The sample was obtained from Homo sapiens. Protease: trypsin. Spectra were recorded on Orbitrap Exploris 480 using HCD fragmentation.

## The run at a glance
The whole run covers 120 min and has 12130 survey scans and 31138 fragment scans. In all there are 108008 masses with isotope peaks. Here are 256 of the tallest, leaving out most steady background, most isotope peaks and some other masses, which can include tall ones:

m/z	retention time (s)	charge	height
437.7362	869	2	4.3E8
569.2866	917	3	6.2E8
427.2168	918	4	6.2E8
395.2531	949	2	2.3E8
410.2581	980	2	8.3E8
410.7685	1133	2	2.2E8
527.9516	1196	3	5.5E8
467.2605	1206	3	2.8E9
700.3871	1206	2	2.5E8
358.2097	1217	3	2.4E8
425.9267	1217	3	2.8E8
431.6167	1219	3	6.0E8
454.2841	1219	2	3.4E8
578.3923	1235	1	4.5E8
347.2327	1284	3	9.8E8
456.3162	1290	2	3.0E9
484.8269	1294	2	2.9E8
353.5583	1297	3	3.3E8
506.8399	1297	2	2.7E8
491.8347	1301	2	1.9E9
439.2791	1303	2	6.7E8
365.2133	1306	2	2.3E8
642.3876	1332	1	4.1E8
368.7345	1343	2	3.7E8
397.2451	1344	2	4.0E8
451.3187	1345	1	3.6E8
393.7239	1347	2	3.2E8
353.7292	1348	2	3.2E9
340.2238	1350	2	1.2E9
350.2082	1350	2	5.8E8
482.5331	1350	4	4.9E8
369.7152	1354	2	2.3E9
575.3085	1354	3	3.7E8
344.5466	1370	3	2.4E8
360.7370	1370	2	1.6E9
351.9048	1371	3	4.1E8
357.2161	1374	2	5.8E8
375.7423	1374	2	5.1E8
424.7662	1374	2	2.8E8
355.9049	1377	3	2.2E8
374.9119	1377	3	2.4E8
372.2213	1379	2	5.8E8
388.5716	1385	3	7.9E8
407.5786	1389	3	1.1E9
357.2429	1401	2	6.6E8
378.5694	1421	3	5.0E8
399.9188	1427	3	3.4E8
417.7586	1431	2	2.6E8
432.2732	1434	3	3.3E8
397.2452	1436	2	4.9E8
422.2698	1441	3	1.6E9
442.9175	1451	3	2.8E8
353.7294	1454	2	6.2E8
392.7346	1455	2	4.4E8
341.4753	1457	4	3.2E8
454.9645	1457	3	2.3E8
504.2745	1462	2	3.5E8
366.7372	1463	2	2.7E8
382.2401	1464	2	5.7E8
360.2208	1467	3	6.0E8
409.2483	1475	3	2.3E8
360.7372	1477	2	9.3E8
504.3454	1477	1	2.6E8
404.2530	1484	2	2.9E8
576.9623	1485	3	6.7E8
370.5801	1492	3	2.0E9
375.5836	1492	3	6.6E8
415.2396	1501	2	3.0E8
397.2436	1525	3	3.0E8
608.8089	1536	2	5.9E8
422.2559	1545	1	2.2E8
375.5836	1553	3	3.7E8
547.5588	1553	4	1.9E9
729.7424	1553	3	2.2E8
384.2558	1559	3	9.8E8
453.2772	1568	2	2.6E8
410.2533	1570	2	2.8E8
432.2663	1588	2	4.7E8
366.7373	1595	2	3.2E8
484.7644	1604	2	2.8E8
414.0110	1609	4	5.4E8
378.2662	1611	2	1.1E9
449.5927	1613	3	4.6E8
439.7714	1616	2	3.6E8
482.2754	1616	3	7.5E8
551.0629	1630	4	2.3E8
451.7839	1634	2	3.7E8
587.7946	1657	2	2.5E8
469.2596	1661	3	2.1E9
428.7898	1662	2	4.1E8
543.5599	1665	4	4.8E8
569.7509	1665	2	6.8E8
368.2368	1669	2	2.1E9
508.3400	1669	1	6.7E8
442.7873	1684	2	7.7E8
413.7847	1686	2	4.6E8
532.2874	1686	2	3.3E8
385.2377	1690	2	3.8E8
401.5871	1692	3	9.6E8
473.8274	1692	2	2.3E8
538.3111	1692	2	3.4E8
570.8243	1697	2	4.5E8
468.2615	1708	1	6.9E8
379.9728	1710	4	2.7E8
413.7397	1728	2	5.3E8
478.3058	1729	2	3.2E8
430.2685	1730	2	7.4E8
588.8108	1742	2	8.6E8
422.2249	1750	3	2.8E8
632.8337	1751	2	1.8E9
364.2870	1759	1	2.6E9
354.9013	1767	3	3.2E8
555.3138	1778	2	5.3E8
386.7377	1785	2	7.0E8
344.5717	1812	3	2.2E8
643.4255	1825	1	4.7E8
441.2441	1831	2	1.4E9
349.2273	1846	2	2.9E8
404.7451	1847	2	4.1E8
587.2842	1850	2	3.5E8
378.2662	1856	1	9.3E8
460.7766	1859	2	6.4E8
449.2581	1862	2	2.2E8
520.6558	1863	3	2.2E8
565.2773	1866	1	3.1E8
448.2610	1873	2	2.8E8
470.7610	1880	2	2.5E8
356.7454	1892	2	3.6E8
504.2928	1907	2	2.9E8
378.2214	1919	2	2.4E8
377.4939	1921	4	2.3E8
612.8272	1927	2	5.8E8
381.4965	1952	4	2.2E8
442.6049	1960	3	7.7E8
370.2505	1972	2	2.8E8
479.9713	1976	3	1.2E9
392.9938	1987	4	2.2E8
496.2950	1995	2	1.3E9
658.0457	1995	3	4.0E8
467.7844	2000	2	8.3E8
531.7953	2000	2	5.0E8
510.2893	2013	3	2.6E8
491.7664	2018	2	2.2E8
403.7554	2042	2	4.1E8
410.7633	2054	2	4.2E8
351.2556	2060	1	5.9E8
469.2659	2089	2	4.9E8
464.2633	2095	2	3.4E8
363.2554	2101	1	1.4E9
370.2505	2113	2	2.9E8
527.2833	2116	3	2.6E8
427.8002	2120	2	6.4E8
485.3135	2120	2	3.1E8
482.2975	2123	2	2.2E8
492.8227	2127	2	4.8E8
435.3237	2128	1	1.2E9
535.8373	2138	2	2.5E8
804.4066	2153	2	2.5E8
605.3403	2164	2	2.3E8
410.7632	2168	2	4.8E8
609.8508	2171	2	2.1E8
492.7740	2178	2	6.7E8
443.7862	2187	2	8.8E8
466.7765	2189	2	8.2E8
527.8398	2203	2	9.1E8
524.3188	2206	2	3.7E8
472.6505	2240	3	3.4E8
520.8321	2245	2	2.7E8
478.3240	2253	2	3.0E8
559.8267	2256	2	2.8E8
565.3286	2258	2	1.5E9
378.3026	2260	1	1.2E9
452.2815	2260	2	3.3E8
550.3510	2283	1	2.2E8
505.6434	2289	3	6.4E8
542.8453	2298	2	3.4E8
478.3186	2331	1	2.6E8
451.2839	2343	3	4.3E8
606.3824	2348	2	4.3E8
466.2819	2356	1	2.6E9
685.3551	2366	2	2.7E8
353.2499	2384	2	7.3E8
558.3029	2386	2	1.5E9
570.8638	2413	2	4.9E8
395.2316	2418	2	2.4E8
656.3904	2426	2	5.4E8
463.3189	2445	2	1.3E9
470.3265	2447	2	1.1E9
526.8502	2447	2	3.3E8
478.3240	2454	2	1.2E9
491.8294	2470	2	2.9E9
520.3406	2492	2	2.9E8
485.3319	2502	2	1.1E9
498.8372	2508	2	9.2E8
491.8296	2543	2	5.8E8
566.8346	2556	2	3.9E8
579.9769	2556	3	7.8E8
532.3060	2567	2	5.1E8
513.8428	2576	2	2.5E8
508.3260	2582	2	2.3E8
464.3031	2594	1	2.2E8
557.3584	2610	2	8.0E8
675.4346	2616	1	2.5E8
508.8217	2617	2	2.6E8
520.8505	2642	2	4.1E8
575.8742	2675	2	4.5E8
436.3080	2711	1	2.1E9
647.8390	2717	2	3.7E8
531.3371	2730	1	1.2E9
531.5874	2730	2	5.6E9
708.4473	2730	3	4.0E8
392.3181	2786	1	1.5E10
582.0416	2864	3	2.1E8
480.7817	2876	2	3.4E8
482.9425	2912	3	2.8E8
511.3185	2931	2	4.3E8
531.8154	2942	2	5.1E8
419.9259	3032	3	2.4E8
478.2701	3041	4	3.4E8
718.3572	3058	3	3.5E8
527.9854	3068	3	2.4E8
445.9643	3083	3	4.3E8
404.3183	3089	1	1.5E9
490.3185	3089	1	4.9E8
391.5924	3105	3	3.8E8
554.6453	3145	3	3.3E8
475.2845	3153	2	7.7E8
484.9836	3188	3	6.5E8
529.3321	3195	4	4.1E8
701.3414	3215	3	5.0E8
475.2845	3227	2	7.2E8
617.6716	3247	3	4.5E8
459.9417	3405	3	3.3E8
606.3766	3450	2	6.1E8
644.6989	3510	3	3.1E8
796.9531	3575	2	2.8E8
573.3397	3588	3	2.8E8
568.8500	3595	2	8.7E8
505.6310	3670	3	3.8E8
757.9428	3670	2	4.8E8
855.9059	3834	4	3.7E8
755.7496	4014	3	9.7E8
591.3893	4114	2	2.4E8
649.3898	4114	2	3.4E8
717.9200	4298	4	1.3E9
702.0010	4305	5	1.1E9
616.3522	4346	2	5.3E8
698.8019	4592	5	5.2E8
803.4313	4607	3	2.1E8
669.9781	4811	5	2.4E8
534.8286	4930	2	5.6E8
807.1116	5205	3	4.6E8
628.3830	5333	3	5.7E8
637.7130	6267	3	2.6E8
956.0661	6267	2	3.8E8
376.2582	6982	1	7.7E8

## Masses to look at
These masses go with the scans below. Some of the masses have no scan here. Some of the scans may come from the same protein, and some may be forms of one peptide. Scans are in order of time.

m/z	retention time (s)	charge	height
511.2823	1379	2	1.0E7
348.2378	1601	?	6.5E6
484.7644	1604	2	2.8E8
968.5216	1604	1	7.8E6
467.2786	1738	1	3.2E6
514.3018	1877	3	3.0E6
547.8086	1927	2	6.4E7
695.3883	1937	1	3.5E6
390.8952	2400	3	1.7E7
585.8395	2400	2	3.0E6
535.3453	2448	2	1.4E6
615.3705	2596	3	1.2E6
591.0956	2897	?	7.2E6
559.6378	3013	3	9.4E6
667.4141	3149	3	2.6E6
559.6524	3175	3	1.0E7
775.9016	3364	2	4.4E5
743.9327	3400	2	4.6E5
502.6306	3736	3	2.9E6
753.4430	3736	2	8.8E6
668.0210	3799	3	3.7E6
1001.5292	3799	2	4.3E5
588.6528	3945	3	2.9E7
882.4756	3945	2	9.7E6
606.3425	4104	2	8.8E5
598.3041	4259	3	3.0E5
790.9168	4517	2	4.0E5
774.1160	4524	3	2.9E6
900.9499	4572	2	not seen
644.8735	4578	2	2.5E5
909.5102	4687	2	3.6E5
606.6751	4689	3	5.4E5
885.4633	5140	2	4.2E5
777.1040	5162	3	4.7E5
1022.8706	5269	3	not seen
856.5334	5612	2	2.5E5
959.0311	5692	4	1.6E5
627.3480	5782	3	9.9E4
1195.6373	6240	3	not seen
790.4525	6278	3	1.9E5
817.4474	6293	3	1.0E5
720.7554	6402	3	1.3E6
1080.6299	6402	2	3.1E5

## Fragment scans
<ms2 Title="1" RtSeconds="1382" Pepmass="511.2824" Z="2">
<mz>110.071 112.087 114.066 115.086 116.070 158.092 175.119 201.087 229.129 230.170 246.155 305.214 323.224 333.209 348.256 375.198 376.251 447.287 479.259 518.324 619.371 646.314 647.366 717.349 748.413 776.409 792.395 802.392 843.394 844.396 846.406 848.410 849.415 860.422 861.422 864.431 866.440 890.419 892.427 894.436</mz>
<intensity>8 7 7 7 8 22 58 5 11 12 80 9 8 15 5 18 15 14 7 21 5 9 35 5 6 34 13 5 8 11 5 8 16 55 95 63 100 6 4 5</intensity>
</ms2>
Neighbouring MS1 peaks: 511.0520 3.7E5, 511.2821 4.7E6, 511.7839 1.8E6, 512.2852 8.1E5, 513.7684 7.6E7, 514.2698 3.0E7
Best candidate: [+304.2071]-AAAEEAR (prob. 99%)
Protein: Coiled-coil domain-containing protein 22 (CCDC22, O60826) (or a close relative)
Marked peaks:
mz,ion
175.119,y1
246.155,y2
375.198,y3
646.314,y6
376.251,b1
447.287,b2
518.324,b3
647.366,b4
776.409,b5
158.092,y1-NH3
229.129,y2-NH3
348.256,a1
619.371,a4
748.413,a5
112.087,imm R-NH3
305.214,intact tag

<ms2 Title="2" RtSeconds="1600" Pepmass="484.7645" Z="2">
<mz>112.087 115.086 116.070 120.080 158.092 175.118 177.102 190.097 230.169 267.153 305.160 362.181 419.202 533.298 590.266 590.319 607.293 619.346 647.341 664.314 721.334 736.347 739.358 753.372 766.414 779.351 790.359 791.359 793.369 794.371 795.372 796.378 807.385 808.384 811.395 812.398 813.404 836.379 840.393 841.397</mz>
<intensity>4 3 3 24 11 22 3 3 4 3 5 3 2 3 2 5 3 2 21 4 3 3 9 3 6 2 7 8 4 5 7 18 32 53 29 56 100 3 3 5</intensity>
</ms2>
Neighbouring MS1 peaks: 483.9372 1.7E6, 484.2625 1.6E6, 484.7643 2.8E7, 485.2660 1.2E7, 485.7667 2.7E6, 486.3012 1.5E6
Best candidate: [+304.2071]-GGGGGGFR (prob. 99%)
Protein: Keratin, type II cytoskeletal 2 epidermal (KRT2, P35908) (or a close relative), a common contaminant
Marked peaks:
mz,ion
175.118,y1
607.293,y7
533.298,b4
590.319,b5
647.341,b6
158.092,y1-NH3
305.160,y2-NH3
362.181,y3-NH3
419.202,y4-NH3
590.266,y7-NH3
619.346,a6
112.087,imm R-NH3
120.080,imm F

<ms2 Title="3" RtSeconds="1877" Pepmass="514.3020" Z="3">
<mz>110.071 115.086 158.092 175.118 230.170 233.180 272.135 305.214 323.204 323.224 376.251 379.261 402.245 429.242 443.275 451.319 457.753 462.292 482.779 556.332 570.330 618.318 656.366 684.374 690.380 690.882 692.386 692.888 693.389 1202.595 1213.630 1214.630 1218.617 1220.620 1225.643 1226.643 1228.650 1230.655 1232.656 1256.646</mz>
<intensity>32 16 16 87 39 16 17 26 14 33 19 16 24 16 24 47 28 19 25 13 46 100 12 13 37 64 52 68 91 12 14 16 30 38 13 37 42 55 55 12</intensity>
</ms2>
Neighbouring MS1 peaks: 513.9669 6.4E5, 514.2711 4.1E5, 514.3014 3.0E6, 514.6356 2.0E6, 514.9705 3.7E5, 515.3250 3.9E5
Best candidate: [+304.2071]-AK[+304.2071]DSEINR (prob. 95%)
Protein: Cytospin-B (SPECC1, Q5M775)
Marked peaks:
mz,ion
175.118,y1
402.245,y3
618.318,y5
376.251,b1
462.292,b3(2+)
570.330,b5(2+)
158.092,y1-NH3
272.135,y2-NH3
305.214,intact tag

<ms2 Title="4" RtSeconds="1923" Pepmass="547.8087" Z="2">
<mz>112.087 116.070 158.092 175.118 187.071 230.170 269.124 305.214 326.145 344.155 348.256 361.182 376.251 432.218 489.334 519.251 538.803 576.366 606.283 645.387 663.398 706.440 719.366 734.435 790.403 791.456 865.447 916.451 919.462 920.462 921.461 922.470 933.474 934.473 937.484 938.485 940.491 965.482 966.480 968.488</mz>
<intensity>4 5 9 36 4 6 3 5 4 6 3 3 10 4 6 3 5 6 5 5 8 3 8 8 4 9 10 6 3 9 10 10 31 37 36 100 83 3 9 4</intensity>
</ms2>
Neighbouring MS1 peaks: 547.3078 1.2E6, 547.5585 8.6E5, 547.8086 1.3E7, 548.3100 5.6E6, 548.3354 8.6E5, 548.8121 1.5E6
Best candidate: [+304.2071]-ALSSAGER (prob. 99%)
Protein: Laminin subunit beta-2 (LAMB2, P55268)
Marked peaks:
mz,ion
175.118,y1
361.182,y3
432.218,y4
519.251,y5
606.283,y6
719.366,y7
376.251,b1
489.334,b2
576.366,b3
663.398,b4
734.435,b5
791.456,b6
158.092,y1-NH3
344.155,y3-NH3
645.387,b4-H2O
348.256,a1
706.440,a5
538.803,prec-H2O(2+)
112.087,imm R-NH3
305.214,intact tag

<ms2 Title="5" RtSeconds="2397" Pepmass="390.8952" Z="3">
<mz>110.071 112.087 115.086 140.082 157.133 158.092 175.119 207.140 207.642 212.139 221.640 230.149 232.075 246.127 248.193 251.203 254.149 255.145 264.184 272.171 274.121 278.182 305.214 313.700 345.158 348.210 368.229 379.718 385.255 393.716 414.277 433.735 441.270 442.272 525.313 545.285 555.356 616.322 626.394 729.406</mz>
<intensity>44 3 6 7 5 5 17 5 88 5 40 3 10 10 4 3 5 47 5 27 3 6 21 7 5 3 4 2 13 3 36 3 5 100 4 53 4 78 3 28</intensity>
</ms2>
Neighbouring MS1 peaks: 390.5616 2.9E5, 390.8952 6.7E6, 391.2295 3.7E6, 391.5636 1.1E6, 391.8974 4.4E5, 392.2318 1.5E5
Best candidate: [+304.2071]-HLAC[+57.0215]LPR (prob. 99%)
Protein: Metalloproteinase inhibitor 1 (TIMP1, P01033)
Marked peaks:
mz,ion
175.119,y1
272.171,y2
385.255,y3
545.285,y4
616.322,y5
729.406,y6
442.272,b1
221.640,b1(2+)
555.356,b2
278.182,b2(2+)
626.394,b3
313.700,b3(2+)
393.716,b4(2+)
158.092,y1-NH3
255.145,y2-NH3
368.229,y3-NH3
414.277,a1
232.075,int AC[+57.0215]
246.127,int C[+57.0215]L-CO
274.121,int C[+57.0215]L
345.158,int LAC[+57.0215]
110.071,imm H
112.087,imm R-NH3
305.214,intact tag

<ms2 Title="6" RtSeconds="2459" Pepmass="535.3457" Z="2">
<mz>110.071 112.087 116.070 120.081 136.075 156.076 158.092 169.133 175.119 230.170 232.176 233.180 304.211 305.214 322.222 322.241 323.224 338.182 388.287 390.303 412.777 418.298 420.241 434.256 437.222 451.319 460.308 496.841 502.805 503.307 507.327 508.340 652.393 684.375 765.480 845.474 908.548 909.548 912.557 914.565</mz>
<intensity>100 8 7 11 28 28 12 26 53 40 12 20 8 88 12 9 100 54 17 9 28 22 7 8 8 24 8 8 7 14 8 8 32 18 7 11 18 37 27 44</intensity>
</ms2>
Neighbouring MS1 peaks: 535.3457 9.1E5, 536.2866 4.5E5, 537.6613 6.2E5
Best candidate: no peptide assigned

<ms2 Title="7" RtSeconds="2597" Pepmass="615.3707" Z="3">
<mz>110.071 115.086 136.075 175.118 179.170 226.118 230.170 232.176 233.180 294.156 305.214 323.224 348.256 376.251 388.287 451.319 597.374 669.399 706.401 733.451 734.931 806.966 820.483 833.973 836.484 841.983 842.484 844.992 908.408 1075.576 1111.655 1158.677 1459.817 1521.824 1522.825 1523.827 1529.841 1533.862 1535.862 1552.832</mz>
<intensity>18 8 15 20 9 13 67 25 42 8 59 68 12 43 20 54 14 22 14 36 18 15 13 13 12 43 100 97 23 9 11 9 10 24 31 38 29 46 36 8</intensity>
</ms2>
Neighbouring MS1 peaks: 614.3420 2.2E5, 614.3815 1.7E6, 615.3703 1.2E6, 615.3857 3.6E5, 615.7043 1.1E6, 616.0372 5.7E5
Best candidate: [+304.2071]-APGRPQLSPGQK[+304.2071] (prob. 90%)
Protein: Neutrophil cytosol factor 2 (NCF2, P19878)
Marked peaks:
mz,ion
451.319,y1
733.451,y4
820.483,y5
1158.677,y8
734.931,y11(2+)
376.251,b1
1111.655,b8
669.399,b4-NH3
348.256,a1
305.214,intact tag

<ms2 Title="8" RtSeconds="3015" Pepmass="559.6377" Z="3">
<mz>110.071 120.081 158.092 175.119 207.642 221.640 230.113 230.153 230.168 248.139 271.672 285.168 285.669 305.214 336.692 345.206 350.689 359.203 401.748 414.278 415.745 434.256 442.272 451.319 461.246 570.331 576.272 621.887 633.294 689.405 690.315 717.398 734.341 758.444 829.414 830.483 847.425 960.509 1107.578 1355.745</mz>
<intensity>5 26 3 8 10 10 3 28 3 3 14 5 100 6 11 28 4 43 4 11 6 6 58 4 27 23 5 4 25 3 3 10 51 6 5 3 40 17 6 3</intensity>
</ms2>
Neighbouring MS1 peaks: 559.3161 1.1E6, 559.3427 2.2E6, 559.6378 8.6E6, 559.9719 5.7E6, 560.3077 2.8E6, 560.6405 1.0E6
Best candidate: [+304.2071]-HQFLLTGDTQGR (prob. 99%)
Protein: Alpha-1B-glycoprotein (A1BG, P04217)
Marked peaks:
mz,ion
175.119,y1
461.246,y4
576.272,y5
633.294,y6
734.341,y7
847.425,y8
960.509,y9
1107.578,y10
442.272,b1
221.640,b1(2+)
570.331,b2
285.669,b2(2+)
717.398,b3
359.203,b3(2+)
830.483,b4
415.745,b4(2+)
158.092,y1-NH3
829.414,y8-H2O
350.689,b3-NH3(2+)
414.278,a1
689.405,a3
230.113,int TQ
110.071,imm H
120.081,imm F
305.214,intact tag

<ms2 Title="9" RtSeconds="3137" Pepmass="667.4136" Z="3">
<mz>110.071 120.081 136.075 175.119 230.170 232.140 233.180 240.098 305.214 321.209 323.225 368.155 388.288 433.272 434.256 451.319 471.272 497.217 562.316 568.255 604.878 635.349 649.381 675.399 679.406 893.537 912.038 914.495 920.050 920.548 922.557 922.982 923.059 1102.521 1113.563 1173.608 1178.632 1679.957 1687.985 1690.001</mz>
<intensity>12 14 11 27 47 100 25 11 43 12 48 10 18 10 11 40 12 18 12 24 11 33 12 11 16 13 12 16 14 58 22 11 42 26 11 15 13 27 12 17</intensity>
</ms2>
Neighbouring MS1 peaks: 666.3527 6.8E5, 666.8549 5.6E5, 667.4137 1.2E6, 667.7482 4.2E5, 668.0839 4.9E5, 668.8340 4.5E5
Best candidate: [+304.2071]-EQIK[+304.2071]TLNNK[+304.2071] (prob. 90%)
Protein: Keratin, type II cytoskeletal 2 epidermal (KRT2, P35908) (or a close relative), a common contaminant
Marked peaks:
mz,ion
451.319,y1
679.406,y3
893.537,y5
434.256,b1
562.316,b2
675.399,b3
604.878,b5(2+)
305.214,intact tag

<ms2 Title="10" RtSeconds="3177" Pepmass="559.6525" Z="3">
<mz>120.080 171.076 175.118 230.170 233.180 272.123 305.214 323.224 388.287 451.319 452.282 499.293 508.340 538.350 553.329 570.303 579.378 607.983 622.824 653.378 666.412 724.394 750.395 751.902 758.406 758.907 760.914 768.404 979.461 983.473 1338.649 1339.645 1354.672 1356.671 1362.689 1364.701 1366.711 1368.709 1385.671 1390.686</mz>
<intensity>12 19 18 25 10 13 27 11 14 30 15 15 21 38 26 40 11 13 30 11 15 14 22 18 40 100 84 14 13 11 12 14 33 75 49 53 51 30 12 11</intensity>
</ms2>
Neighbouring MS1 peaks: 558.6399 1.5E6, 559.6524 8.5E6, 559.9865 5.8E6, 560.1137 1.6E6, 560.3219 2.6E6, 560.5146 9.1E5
Best candidate: [+304.2071]-FTISRDDSK[+304.2071] (prob. 70%) or [+304.2071]-FTLSRDDSK[+304.2071] (prob. 30%)
Mass alone cannot separate the I and L versions.
Protein: Immunoglobulin heavy variable 3-72 (IGHV3-72, A0A0B4J1Y9) (or a close relative)
Marked peaks, assuming the first:
mz,ion
451.319,y1
538.350,y2
653.378,y3
768.404,y4
452.282,b1
553.329,b2
666.412,b3
570.303,b7(2+)
750.395,y4-H2O
120.080,imm F
305.214,intact tag

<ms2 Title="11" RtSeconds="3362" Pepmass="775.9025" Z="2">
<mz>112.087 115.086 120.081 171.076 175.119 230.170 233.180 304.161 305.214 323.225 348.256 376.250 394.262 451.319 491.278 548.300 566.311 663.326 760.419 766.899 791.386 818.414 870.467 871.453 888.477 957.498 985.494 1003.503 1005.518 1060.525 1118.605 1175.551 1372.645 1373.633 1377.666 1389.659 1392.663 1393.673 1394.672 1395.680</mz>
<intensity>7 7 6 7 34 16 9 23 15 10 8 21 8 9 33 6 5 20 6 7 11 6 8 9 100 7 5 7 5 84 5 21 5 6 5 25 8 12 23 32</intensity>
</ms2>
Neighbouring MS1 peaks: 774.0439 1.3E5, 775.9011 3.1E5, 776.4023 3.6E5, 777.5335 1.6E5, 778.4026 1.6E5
Best candidate: [+304.2071]-ADGN[+0.9840]QLTLEER (prob. 99%)
Protein: CD109 antigen (CD109, Q6YHK3)
Marked peaks:
mz,ion
175.119,y1
304.161,y2
760.419,y6
888.477,y7
1003.503,y8
1060.525,y9
1175.551,y10
376.250,b1
491.278,b2
548.300,b3
663.326,b4
791.386,b5
1005.518,b7
1118.605,b8
870.467,y7-H2O
871.453,y7-NH3
985.494,y8-H2O
348.256,a1
766.899,prec-H2O(2+)
112.087,imm R-NH3
305.214,intact tag

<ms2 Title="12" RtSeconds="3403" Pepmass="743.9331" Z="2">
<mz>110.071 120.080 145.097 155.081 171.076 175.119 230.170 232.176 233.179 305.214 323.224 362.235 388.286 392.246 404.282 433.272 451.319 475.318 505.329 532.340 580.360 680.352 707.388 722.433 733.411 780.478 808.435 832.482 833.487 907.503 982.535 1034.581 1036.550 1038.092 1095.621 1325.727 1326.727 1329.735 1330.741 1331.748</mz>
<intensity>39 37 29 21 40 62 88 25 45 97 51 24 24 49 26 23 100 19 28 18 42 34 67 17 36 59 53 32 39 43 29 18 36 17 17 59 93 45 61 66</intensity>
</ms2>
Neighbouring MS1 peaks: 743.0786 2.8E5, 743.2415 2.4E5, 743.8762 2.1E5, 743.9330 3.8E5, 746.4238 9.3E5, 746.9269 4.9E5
Best candidate: [+304.2071]-SLSDTVEK[+304.2071] (prob. 99%)
Protein: Dynactin subunit 1 (DCTN1, Q14203)
Marked peaks:
mz,ion
451.319,y1
580.360,y2
780.478,y4
982.535,y6
1095.621,y7
392.246,b1
505.329,b2
707.388,b4
808.435,b5
907.503,b6
1036.550,b7
305.214,intact tag
Likely co-fragmented peptide: [+304.2071]-QVGSGVTTDQVQAEAK[+304.2071], charge 3, m/z 742.74; its peaks: b2 532.340, y4 722.433, b5 733.411, b6 832.482, b8 1034.581

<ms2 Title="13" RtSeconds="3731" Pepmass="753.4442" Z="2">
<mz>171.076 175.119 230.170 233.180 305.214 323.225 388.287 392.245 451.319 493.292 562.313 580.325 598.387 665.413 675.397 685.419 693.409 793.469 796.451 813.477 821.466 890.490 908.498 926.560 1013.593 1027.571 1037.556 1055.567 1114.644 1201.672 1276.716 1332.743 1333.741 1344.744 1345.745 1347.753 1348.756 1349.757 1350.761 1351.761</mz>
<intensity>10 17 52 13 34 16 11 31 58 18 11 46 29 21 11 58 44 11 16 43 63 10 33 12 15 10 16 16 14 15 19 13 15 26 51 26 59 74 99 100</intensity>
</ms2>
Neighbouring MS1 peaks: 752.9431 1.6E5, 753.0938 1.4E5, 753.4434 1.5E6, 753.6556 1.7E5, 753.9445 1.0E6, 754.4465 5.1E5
Best candidate: [+304.2071]-STSIQSFK[+304.2071] (prob. 99%)
Protein: Plastin-3 (PLS3, P13797)
Marked peaks:
mz,ion
451.319,y1
598.387,y2
685.419,y3
813.477,y4
926.560,y5
1013.593,y6
1114.644,y7
392.245,b1
493.292,b2
580.325,b3
693.409,b4
821.466,b5
908.498,b6
1055.567,b7
796.451,y4-NH3
562.313,b3-H2O
675.397,b4-H2O
890.490,b6-H2O
1037.556,b7-H2O
665.413,a4
793.469,a5
1027.571,a7
305.214,intact tag

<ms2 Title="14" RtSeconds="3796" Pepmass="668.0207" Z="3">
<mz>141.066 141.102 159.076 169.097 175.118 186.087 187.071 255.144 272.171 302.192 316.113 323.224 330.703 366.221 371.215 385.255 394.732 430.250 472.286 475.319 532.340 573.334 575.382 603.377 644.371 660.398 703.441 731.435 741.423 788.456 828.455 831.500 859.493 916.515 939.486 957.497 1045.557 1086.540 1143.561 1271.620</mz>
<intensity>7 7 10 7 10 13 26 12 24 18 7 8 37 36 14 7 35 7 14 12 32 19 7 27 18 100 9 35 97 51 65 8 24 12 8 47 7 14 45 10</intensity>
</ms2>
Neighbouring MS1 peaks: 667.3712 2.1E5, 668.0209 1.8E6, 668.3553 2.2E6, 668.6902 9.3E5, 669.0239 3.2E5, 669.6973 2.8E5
Best candidate: [+304.2071]-GLGAGAGAGEESPATSLPR (prob. 99%)
Protein: Membrane-associated progesterone receptor component 2 (PGRMC2, O15173)
Marked peaks:
mz,ion
175.118,y1
272.171,y2
385.255,y3
472.286,y4
573.334,y5
644.371,y6
741.423,y7
371.215,y7(2+)
828.455,y8
957.497,y9
1086.540,y10
1143.561,y11
1271.620,y13
475.319,b2
532.340,b3
603.377,b4
660.398,b5
731.435,b6
788.456,b7
859.493,b8
916.515,b9
1045.557,b10
255.144,y2-NH3
939.486,y9-H2O
575.382,a4
703.441,a6
831.500,a8
141.102,int PA-CO
159.076,int GE-CO
169.097,int PA
186.087,int GAG
187.071,int GE
316.113,int GEE

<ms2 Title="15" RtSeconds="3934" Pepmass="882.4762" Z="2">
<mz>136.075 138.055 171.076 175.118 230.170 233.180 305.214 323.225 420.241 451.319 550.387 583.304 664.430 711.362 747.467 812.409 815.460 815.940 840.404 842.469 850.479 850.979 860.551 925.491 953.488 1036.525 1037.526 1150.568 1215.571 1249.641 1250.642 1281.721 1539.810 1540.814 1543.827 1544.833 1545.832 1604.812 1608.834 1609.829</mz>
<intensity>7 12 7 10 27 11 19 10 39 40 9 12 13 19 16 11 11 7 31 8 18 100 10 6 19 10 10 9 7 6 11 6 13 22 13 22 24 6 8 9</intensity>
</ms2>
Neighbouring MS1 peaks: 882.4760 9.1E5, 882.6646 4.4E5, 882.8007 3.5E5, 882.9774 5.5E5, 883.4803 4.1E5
Best candidate: [+304.2071]-DYQELM[+15.9949]NVK[+304.2071] (prob. 99%)
Protein: Keratin, type II cytoskeletal 2 epidermal (KRT2, P35908) (or a close relative), a common contaminant
Marked peaks:
mz,ion
451.319,y1
550.387,y2
664.430,y3
420.241,b1
583.304,b2
711.362,b3
840.404,b4
953.488,b5
747.467,y4-CH4SO
860.551,y5-CH4SO
1036.525,b6-CH4SO
1150.568,b7-CH4SO
1249.641,b8-CH4SO
812.409,a4
925.491,a5
850.479,prec-CH4SO(2+)
136.075,imm Y
305.214,intact tag
1037.526,b6-CH4SO iso1

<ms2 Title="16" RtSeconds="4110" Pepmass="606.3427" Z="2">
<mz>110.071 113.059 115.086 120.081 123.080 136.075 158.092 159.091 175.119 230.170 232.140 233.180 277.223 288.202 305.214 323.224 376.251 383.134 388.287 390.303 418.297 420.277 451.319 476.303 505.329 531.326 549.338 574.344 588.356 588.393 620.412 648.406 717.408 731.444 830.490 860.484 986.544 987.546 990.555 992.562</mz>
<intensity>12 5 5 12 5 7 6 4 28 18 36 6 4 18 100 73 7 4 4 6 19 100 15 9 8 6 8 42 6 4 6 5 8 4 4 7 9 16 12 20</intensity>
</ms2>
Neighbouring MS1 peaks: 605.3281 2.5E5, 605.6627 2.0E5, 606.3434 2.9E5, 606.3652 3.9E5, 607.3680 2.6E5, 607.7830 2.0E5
Best candidate: [+304.2071]-LMVM[+15.9949]EIR (prob. 95%)
Protein: Proteasome activator complex subunit 1 (PSME1, Q06323)
Marked peaks:
mz,ion
175.119,y1
288.202,y2
418.297,b1
549.338,b2
648.406,b3
158.092,y1-NH3
531.326,b2-H2O
731.444,b4-CH4SO
860.484,b5-CH4SO
390.303,a1
620.412,a3
574.344,prec-CH4SO(2+)
305.214,intact tag

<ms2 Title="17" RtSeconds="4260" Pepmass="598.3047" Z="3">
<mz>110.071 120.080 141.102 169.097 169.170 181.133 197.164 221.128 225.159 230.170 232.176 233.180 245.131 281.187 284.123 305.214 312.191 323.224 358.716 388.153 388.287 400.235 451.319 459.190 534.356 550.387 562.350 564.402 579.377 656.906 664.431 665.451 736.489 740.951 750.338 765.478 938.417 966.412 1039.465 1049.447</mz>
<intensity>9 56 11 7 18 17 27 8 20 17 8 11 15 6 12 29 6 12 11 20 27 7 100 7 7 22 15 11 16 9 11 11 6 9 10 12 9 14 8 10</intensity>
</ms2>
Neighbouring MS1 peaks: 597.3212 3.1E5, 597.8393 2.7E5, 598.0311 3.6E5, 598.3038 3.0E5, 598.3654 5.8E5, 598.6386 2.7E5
Best candidate: MREWFSETFQK[+304.2071] (prob. 85%)
Protein: Apolipoprotein C-I (APOC1, P02654)
Marked peaks:
mz,ion
451.319,y1
579.377,y2
750.338,b5
966.412,b7
562.350,y2-NH3
1049.447,b8-H2O
938.417,a7
120.080,imm F
305.214,intact tag

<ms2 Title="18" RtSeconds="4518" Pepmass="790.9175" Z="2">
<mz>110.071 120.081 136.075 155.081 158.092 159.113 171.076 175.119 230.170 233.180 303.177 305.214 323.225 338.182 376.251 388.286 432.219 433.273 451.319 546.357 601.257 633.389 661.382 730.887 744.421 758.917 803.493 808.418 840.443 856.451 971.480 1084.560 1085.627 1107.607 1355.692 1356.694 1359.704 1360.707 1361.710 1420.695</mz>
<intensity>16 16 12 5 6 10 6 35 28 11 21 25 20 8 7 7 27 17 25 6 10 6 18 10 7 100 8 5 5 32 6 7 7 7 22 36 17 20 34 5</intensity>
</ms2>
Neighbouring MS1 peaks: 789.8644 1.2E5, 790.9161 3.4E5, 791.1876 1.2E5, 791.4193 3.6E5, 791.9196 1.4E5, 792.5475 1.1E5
Best candidate: [+304.2071]-QLDM[+15.9949]ILDEQR (prob. 99%)
Protein: Protein ERGIC-53 (LMAN1, P49257)
Marked peaks:
mz,ion
175.119,y1
303.177,y2
432.219,y3
433.273,b1
546.357,b2
661.382,b3
808.418,b4
158.092,y1-NH3
856.451,y7-CH4SO
971.480,y8-CH4SO
1084.560,y9-CH4SO
744.421,b4-CH4SO
633.389,a3
758.917,prec-CH4SO(2+)
305.214,intact tag

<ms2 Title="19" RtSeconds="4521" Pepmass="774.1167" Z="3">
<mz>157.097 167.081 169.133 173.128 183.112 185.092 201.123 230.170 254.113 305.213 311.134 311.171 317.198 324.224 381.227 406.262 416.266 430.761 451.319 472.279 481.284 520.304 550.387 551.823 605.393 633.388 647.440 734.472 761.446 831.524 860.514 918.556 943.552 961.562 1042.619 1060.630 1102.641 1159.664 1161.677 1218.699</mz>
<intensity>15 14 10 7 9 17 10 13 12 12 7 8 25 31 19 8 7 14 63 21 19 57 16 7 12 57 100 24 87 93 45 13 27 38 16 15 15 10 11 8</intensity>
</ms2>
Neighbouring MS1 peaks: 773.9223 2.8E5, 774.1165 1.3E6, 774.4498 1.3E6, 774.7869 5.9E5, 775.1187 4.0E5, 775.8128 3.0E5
Best candidate: [+304.2071]-TNIQVTVTGPSSPSPVK[+304.2071] (prob. 99%)
Protein: CD109 antigen (CD109, Q6YHK3)
Marked peaks:
mz,ion
451.319,y1
550.387,y2
647.440,y3
324.224,y3(2+)
734.472,y4
831.524,y5
416.266,y5(2+)
918.556,y6
1102.641,y8
551.823,y8(2+)
1159.664,y9
406.262,b1
520.304,b2
633.388,b3
761.446,b4
860.514,b5
961.562,b6
1060.630,b7
1161.677,b8
1218.699,b9
943.552,b6-H2O
1042.619,b7-H2O
605.393,a3
157.097,int PS-CO
167.081,int PS-H2O
173.128,int VT-CO
183.112,int VT-H2O
185.092,int PS
201.123,int VT
305.213,intact tag

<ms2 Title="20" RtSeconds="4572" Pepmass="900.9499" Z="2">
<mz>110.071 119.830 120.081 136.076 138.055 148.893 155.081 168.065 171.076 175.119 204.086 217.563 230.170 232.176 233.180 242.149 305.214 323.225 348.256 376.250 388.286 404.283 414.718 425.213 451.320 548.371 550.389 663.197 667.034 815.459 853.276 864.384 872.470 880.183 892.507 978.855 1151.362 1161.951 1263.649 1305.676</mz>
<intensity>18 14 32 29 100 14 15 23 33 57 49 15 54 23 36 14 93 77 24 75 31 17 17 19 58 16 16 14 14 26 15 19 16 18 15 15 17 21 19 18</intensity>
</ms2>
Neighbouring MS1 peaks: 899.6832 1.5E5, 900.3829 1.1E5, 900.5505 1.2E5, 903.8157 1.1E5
Best candidate: unknown

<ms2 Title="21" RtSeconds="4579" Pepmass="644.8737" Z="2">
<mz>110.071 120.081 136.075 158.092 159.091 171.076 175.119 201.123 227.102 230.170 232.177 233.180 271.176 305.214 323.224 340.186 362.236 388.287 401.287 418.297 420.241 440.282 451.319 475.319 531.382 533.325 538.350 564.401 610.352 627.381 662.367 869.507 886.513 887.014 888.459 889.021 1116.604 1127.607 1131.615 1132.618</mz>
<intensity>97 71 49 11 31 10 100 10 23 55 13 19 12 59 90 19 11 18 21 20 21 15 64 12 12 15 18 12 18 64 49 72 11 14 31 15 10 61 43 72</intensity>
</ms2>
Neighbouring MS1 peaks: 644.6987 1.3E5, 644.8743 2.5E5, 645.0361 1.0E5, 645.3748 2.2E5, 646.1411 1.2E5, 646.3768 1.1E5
Best candidate: [+304.2071]-DLEPELLR (prob. 95%)
Protein: Chordin (CHRD, Q9H2X0)
Marked peaks:
mz,ion
175.119,y1
401.287,y3
627.381,y5
869.507,y7
420.241,b1
533.325,b2
662.367,b3
888.459,b5
158.092,y1-NH3
271.176,y2-NH3
610.352,y5-NH3
340.186,int LEP
305.214,intact tag

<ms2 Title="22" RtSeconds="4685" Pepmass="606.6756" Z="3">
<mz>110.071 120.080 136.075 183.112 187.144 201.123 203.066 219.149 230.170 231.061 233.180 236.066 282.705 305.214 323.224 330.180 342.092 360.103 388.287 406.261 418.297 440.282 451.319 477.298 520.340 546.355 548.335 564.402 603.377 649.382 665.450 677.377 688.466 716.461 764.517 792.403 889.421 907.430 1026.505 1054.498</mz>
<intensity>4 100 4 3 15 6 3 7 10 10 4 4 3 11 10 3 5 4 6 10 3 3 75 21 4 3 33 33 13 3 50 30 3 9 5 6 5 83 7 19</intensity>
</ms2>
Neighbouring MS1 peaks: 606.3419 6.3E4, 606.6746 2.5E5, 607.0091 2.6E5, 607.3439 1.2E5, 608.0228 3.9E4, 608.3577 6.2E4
Best candidate: [+304.2071]-TAAEN[+0.9840]DFVTLK[+304.2071] (prob. 99%)
Protein: Keratin, type II cytoskeletal 2 epidermal (KRT2, P35908) (or a close relative), a common contaminant
Marked peaks:
mz,ion
451.319,y1
564.402,y2
282.705,y2(2+)
665.450,y3
764.517,y4
406.261,b1
477.298,b2
548.335,b3
677.377,b4
792.403,b5
907.430,b6
1054.498,b7
889.421,b6-H2O
520.340,a3
649.382,a4
1026.505,a7
183.112,int VT-H2O
201.123,int VT
203.066,int N[+0.9840]D-CO
231.061,int N[+0.9840]D
342.092,int EN[+0.9840]D-H2O
360.103,int EN[+0.9840]D
120.080,imm F
305.214,intact tag

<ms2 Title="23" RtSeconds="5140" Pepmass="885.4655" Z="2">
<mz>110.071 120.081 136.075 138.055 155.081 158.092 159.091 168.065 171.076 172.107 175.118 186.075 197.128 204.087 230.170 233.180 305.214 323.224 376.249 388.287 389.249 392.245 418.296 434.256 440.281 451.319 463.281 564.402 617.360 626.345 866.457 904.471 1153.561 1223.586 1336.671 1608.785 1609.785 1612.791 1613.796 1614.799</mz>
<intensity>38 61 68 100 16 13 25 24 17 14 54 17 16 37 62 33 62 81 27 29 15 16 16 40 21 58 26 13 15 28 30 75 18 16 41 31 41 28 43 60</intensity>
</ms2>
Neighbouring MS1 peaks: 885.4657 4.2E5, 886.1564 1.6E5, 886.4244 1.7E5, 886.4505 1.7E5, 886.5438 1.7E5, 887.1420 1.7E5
Best candidate: [+304.2071]-ELGFDASEVELTR (prob. 99%)
Protein: CCN family member 1 (CCN1, O00622)
Marked peaks:
mz,ion
175.118,y1
389.249,y3
617.360,y5
904.471,y8
1223.586,y11
1336.671,y12
434.256,b1
866.457,b5
1153.561,b8
158.092,y1-NH3
120.081,imm F
305.214,intact tag

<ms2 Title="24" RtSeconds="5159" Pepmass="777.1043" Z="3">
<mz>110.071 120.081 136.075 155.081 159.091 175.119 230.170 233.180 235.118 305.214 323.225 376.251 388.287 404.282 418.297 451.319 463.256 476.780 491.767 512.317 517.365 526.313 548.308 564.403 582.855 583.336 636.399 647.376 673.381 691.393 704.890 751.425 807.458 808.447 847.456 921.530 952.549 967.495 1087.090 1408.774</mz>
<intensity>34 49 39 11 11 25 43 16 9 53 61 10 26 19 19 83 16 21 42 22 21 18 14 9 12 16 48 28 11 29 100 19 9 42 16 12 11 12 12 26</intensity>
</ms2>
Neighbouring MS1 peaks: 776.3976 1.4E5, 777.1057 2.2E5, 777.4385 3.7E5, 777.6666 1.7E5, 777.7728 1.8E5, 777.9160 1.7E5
Best candidate: [+304.2071]-RYTLNVLEDLGDGQK[+304.2071] (prob. 99%)
Protein: Plastin-3 (PLS3, P13797)
Marked peaks:
mz,ion
451.319,y1
636.399,y3
751.425,y4
808.447,y5
921.530,y6
952.549,b5
476.780,b5(2+)
526.313,b6(2+)
582.855,b7(2+)
647.376,b8(2+)
1408.774,b9
704.890,b9(2+)
847.456,b12(2+)
136.075,imm Y
305.214,intact tag

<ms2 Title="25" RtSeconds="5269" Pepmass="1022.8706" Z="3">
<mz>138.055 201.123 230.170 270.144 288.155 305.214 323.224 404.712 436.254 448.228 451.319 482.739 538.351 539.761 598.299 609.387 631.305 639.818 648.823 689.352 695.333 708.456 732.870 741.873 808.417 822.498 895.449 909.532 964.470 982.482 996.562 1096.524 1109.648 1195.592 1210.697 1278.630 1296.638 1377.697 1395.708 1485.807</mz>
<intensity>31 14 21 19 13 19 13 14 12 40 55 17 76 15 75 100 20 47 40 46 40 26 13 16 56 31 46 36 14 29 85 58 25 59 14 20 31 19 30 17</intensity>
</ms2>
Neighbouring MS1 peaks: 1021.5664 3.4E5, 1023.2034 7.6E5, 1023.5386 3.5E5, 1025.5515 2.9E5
Best candidate: [+304.2071]-MSGDLSSNVTVSVTSSTISSNVASK[+304.2071] (prob. 99%)
Protein: Keratin, type II cytoskeletal 2 epidermal (KRT2, P35908) (or a close relative), a common contaminant
Marked peaks:
mz,ion
451.319,y1
538.351,y2
609.387,y3
708.456,y4
822.498,y5
909.532,y6
996.562,y7
1109.648,y8
1210.697,y9
1485.807,y12
436.254,b1
695.333,b4
808.417,b5
895.449,b6
982.482,b7
1096.524,b8
1195.592,b9
1296.638,b10
1395.708,b11
964.470,b7-H2O
1278.630,b10-H2O
1377.697,b11-H2O
201.123,int LS
270.144,int LSS-H2O
288.155,int LSS
305.214,intact tag

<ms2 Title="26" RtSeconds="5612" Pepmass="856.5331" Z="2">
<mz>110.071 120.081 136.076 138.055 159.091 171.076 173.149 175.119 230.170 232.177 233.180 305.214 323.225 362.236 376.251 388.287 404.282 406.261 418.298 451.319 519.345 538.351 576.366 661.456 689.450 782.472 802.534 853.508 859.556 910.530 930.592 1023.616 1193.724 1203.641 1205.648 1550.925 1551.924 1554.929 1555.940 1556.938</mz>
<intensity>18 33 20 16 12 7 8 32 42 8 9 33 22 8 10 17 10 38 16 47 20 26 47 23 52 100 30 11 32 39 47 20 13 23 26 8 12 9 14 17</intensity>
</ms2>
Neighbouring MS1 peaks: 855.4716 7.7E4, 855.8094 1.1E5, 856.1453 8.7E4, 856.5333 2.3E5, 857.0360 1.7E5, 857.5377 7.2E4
Best candidate: [+304.2071]-TIGIIGAPFSK[+304.2071] (prob. 99%)
Protein: Arginase-1 (ARG1, P05089)
Marked peaks:
mz,ion
451.319,y1
538.351,y2
782.472,y4
853.508,y5
910.530,y6
1023.616,y7
1193.724,y9
406.261,b1
519.345,b2
576.366,b3
689.450,b4
802.534,b5
859.556,b6
930.592,b7
661.456,a4
120.081,imm F
305.214,intact tag

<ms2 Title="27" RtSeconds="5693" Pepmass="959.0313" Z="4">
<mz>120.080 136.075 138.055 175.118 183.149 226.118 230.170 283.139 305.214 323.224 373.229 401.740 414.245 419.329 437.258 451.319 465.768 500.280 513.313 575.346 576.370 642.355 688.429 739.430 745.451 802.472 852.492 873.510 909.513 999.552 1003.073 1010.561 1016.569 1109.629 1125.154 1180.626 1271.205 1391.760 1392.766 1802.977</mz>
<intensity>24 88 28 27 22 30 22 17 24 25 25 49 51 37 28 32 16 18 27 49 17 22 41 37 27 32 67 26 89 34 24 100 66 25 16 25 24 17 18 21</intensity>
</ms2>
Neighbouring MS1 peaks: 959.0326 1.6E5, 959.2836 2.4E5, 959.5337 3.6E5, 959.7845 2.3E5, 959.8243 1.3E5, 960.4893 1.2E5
Best candidate: [+304.2071]-GVNIGGAGSYIYE[+14.0157]K[+304.2071]PLAEGPQVTGPIEVPAAR (prob. 80%)
Protein: Cysteine-rich protein 2 (CRIP2, P52943), if the peptide is right
Marked peaks:
mz,ion
175.118,y1
414.245,y4
513.313,y5
642.355,y6
852.492,y8
909.513,y9
1010.561,y10
1109.629,y11
1391.760,y14
575.346,b3
688.429,b4
745.451,b5
802.472,b6
873.510,b7
1180.626,b10
1016.569,b14(2+)
999.552,b9-H2O
226.118,int PQ
283.139,int GPQ
576.370,int E[+14.0157]K[+304.2071]
739.430,int YE[+14.0157]K[+304.2071]
136.075,imm Y
305.214,intact tag
1392.766,y14 iso1

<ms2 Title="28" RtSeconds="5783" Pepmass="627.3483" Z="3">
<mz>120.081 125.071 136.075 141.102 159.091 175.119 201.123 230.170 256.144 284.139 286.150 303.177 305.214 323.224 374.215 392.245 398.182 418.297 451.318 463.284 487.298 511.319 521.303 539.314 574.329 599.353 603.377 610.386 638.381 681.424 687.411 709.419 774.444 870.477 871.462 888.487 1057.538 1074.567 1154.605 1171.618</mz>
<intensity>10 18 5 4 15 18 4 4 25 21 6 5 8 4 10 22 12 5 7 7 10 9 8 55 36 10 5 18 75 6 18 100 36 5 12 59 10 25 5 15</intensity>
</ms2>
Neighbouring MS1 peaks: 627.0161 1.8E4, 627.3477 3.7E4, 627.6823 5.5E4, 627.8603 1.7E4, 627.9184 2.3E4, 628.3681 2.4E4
Best candidate: [+304.2071]-SFVAPWNSLSLAQR (prob. 99%)
Protein: Metalloproteinase inhibitor 1 (TIMP1, P01033)
Marked peaks:
mz,ion
175.119,y1
303.177,y2
374.215,y3
487.298,y4
574.329,y5
687.411,y6
774.444,y7
888.487,y8
1074.567,y9
1171.618,y10
392.245,b1
539.314,b2
638.381,b3
709.419,b4
286.150,y2-NH3
870.477,y8-H2O
871.462,y8-NH3
1057.538,y9-NH3
521.303,b2-H2O
511.319,a2
610.386,a3
681.424,a4
201.123,int SL
256.144,int PW-CO
284.139,int PW
398.182,int PWN
120.081,imm F
159.091,imm W
305.214,intact tag

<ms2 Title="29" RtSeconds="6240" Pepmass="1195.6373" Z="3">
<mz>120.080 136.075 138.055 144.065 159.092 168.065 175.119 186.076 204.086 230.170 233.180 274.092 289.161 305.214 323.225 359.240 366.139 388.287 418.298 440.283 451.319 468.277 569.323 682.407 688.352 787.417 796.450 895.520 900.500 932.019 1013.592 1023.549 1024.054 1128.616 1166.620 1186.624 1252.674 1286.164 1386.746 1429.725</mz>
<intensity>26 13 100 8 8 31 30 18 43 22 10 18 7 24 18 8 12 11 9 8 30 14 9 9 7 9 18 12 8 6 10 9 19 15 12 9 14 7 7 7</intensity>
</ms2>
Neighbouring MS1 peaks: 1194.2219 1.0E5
Best candidate: [+304.2071]-YTLNVLEDLGDGQK[+304.2071]AN[+0.9840]DDIIVNWVNR selected as M+1 (prob. 55%) or [+304.2071]-YTLNVLEDLGDGQK[+304.2071]ANDDIIVNWVNR selected as M+2 (prob. 25%) or [+304.2071]-YTLNVLEDLGDGQ[+0.9840]K[+304.2071]ANDDIIVNWVNR selected as M+1 (prob. 10%)
Deamidation and a 13C precursor both add about 1 Da.
Protein: Plastin-3 (PLS3, P13797)
Marked peaks, assuming the first:
mz,ion
175.119,y1
289.161,y2
688.352,y5
787.417,y6
900.500,y7
1013.592,y8
1128.616,y9
1429.725,y12
1024.054,y15(2+)
1166.620,y18(2+)
468.277,b1
569.323,b2
682.407,b3
796.450,b4
895.520,b5
1252.674,b8
1286.164,b18(2+)
440.283,a1
136.075,imm Y
159.092,imm W
305.214,intact tag

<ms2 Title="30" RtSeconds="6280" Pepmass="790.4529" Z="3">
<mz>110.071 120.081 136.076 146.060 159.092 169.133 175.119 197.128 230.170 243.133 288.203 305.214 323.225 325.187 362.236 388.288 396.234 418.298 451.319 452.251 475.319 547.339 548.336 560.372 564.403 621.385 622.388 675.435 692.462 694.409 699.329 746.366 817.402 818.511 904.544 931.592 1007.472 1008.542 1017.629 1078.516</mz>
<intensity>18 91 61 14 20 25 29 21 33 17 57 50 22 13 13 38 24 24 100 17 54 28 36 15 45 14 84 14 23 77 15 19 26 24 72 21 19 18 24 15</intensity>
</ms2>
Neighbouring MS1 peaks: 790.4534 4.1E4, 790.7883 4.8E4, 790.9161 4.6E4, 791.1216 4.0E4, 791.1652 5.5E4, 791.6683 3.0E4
Best candidate: [+304.2071]-IEFPILEDSSELQLK[+304.2071] (prob. 99%)
Protein: CD109 antigen (CD109, Q6YHK3)
Marked peaks:
mz,ion
451.319,y1
564.403,y2
692.462,y3
418.298,b1
547.339,b2
694.409,b3
904.544,b5
1017.629,b6
675.435,y3-NH3
120.081,imm F
305.214,intact tag

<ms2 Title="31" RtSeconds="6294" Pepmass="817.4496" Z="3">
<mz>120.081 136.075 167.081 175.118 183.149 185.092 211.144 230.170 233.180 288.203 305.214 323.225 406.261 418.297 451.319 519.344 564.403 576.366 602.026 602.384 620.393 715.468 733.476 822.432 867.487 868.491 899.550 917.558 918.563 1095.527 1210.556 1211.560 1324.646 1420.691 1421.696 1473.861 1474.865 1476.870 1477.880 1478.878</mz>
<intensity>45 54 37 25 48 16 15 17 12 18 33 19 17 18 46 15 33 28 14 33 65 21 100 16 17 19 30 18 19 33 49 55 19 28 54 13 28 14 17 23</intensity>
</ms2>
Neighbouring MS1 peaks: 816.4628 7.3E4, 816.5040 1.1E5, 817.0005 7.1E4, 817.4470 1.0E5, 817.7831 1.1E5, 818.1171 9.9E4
Best candidate: [+304.2071]-TLTLPSLPLN[+0.9840]SADEIYELR (prob. 99%)
Protein: CD109 antigen (CD109, Q6YHK3)
Marked peaks:
mz,ion
175.118,y1
288.203,y2
822.432,y6
1095.527,y9
1210.556,y10
1420.691,y12
406.261,b1
519.344,b2
620.393,b3
733.476,b4
917.558,b6
602.384,b3-H2O
715.468,b4-H2O
899.550,b6-H2O
167.081,int PS-H2O
183.149,int LP-CO
185.092,int PS
211.144,int LP
136.075,imm Y
305.214,intact tag
918.563,b6 iso1
1211.560,y10 iso1

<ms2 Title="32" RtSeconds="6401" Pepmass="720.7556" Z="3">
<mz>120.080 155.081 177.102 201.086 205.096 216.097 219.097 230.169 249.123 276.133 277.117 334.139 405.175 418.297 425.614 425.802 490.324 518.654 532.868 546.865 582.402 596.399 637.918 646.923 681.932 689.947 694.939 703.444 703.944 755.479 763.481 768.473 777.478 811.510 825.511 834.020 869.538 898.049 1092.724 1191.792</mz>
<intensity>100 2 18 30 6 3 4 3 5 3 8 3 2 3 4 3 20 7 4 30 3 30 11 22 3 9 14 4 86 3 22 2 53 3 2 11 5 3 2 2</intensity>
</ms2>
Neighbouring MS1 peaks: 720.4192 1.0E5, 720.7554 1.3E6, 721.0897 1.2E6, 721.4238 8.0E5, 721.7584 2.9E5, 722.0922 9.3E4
Best candidate: [+304.2071]-LK[+304.2071]EIVTNFLAGFEA (prob. 99%)
Protein: ATP synthase F(1) complex subunit alpha, mitochondrial (ATP5F1A, P25705)
Marked peaks:
mz,ion
219.097,y2
418.297,b1
425.802,b2(2+)
490.324,b3(2+)
1092.724,b4
546.865,b4(2+)
1191.792,b5
596.399,b5(2+)
646.923,b6(2+)
703.944,b7(2+)
777.478,b8(2+)
834.020,b9(2+)
869.538,b10(2+)
898.049,b11(2+)
201.086,y2-H2O
405.175,y4-H2O
637.918,b6-H2O(2+)
694.939,b7-H2O(2+)
768.473,b8-H2O(2+)
825.511,b9-NH3(2+)
177.102,int GF-CO
205.096,int GF
216.097,int TN
249.123,int FE-CO
276.133,int AGF
277.117,int FE
334.139,int GFE
120.080,imm F

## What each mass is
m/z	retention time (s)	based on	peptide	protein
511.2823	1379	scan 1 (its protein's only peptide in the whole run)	[+304.2071]-AAAEEAR	CCDC22 (or a close relative) (rests on one peptide)
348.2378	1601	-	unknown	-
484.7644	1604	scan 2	[+304.2071]-GGGGGGFR	KRT2 (or a close relative), a contaminant
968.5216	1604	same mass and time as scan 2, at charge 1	[+304.2071]-GGGGGGFR	KRT2 (or a close relative), a contaminant
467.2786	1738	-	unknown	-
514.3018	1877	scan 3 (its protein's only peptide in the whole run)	[+304.2071]-AK[+304.2071]DSEINR	SPECC1 (rests on one peptide)
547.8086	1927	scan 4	[+304.2071]-ALSSAGER	LAMB2
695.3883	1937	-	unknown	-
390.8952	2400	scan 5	[+304.2071]-HLAC[+57.0215]LPR	TIMP1
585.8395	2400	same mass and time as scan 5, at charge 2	[+304.2071]-HLAC[+57.0215]LPR	TIMP1
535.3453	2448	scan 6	unknown	-
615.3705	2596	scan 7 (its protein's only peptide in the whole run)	[+304.2071]-APGRPQLSPGQK[+304.2071]	NCF2 (rests on one peptide)
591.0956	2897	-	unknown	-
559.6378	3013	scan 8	[+304.2071]-HQFLLTGDTQGR	A1BG
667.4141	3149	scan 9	[+304.2071]-EQIK[+304.2071]TLNNK[+304.2071]	KRT2 (or a close relative), a contaminant
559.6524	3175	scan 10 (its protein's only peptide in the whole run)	[+304.2071]-FTISRDDSK[+304.2071] (I or L uncertain)	IGHV3-72 (or a close relative) (rests on one peptide)
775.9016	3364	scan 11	[+304.2071]-ADGN[+0.9840]QLTLEER	CD109
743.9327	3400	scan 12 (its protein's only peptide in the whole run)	[+304.2071]-SLSDTVEK[+304.2071]	DCTN1 (rests on one peptide)
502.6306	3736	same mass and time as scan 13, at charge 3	[+304.2071]-STSIQSFK[+304.2071]	PLS3
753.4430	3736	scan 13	[+304.2071]-STSIQSFK[+304.2071]	PLS3
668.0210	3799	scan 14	[+304.2071]-GLGAGAGAGEESPATSLPR	PGRMC2
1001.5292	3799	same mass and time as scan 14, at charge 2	[+304.2071]-GLGAGAGAGEESPATSLPR	PGRMC2
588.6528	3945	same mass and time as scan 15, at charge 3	[+304.2071]-DYQELM[+15.9949]NVK[+304.2071]	KRT2 (or a close relative), a contaminant
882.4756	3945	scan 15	[+304.2071]-DYQELM[+15.9949]NVK[+304.2071]	KRT2 (or a close relative), a contaminant
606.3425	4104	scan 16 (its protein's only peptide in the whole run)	[+304.2071]-LMVM[+15.9949]EIR	PSME1 (rests on one peptide)
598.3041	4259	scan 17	MREWFSETFQK[+304.2071]	APOC1
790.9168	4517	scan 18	[+304.2071]-QLDM[+15.9949]ILDEQR	LMAN1
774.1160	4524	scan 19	[+304.2071]-TNIQVTVTGPSSPSPVK[+304.2071]	CD109
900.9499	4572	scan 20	unknown	-
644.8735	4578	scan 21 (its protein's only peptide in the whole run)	[+304.2071]-DLEPELLR	CHRD (rests on one peptide)
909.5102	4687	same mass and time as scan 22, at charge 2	[+304.2071]-TAAEN[+0.9840]DFVTLK[+304.2071]	KRT2 (or a close relative), a contaminant
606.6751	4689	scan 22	[+304.2071]-TAAEN[+0.9840]DFVTLK[+304.2071]	KRT2 (or a close relative), a contaminant
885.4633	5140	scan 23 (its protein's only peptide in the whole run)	[+304.2071]-ELGFDASEVELTR	CCN1 (rests on one peptide)
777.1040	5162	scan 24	[+304.2071]-RYTLNVLEDLGDGQK[+304.2071]	PLS3
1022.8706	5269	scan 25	[+304.2071]-MSGDLSSNVTVSVTSSTISSNVASK[+304.2071]	KRT2 (or a close relative), a contaminant
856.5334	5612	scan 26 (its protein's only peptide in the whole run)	[+304.2071]-TIGIIGAPFSK[+304.2071]	ARG1 (rests on one peptide)
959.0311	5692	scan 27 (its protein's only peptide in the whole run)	[+304.2071]-GVNIGGAGSYIYE[+14.0157]K[+304.2071]PLAEGPQVTGPIEVPAAR (uncertain)	CRIP2, if the peptide is right (rests on one peptide)
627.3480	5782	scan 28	[+304.2071]-SFVAPWNSLSLAQR	TIMP1
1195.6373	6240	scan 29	[+304.2071]-YTLNVLEDLGDGQK[+304.2071]AN[+0.9840]DDIIVNWVNR selected as M+1 (uncertain)	PLS3
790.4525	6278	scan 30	[+304.2071]-IEFPILEDSSELQLK[+304.2071]	CD109
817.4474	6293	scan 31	[+304.2071]-TLTLPSLPLN[+0.9840]SADEIYELR	CD109
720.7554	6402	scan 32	[+304.2071]-LK[+304.2071]EIVTNFLAGFEA	ATP5F1A
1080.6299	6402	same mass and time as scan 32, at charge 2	[+304.2071]-LK[+304.2071]EIVTNFLAGFEA	ATP5F1A

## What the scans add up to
- Scans 2, 9, 15, 22 and 25: 5 peptides of Keratin, type II cytoskeletal 2 epidermal (KRT2, P35908), a common contaminant. These scans cover residues 13-20, 180-188, 276-286, 462-470 and 491-515 of its 639 residues. 3 of the peptides could also come from a close relative.
- Scans 5 and 28: 2 peptides of Metalloproteinase inhibitor 1 (TIMP1, P01033). These scans cover residues 123-136 and 186-192 of its 207 residues.
- Scans 11, 19, 30 and 31: 4 peptides of CD109 antigen (CD109, Q6YHK3). These scans cover residues 87-105, 375-385, 430-444 and 1203-1219 of its 1445 residues.
- Scans 13, 24 and 29: 3 peptides of Plastin-3 (PLS3, P13797). These scans cover residues 504-530 and 538-545 of its 630 residues.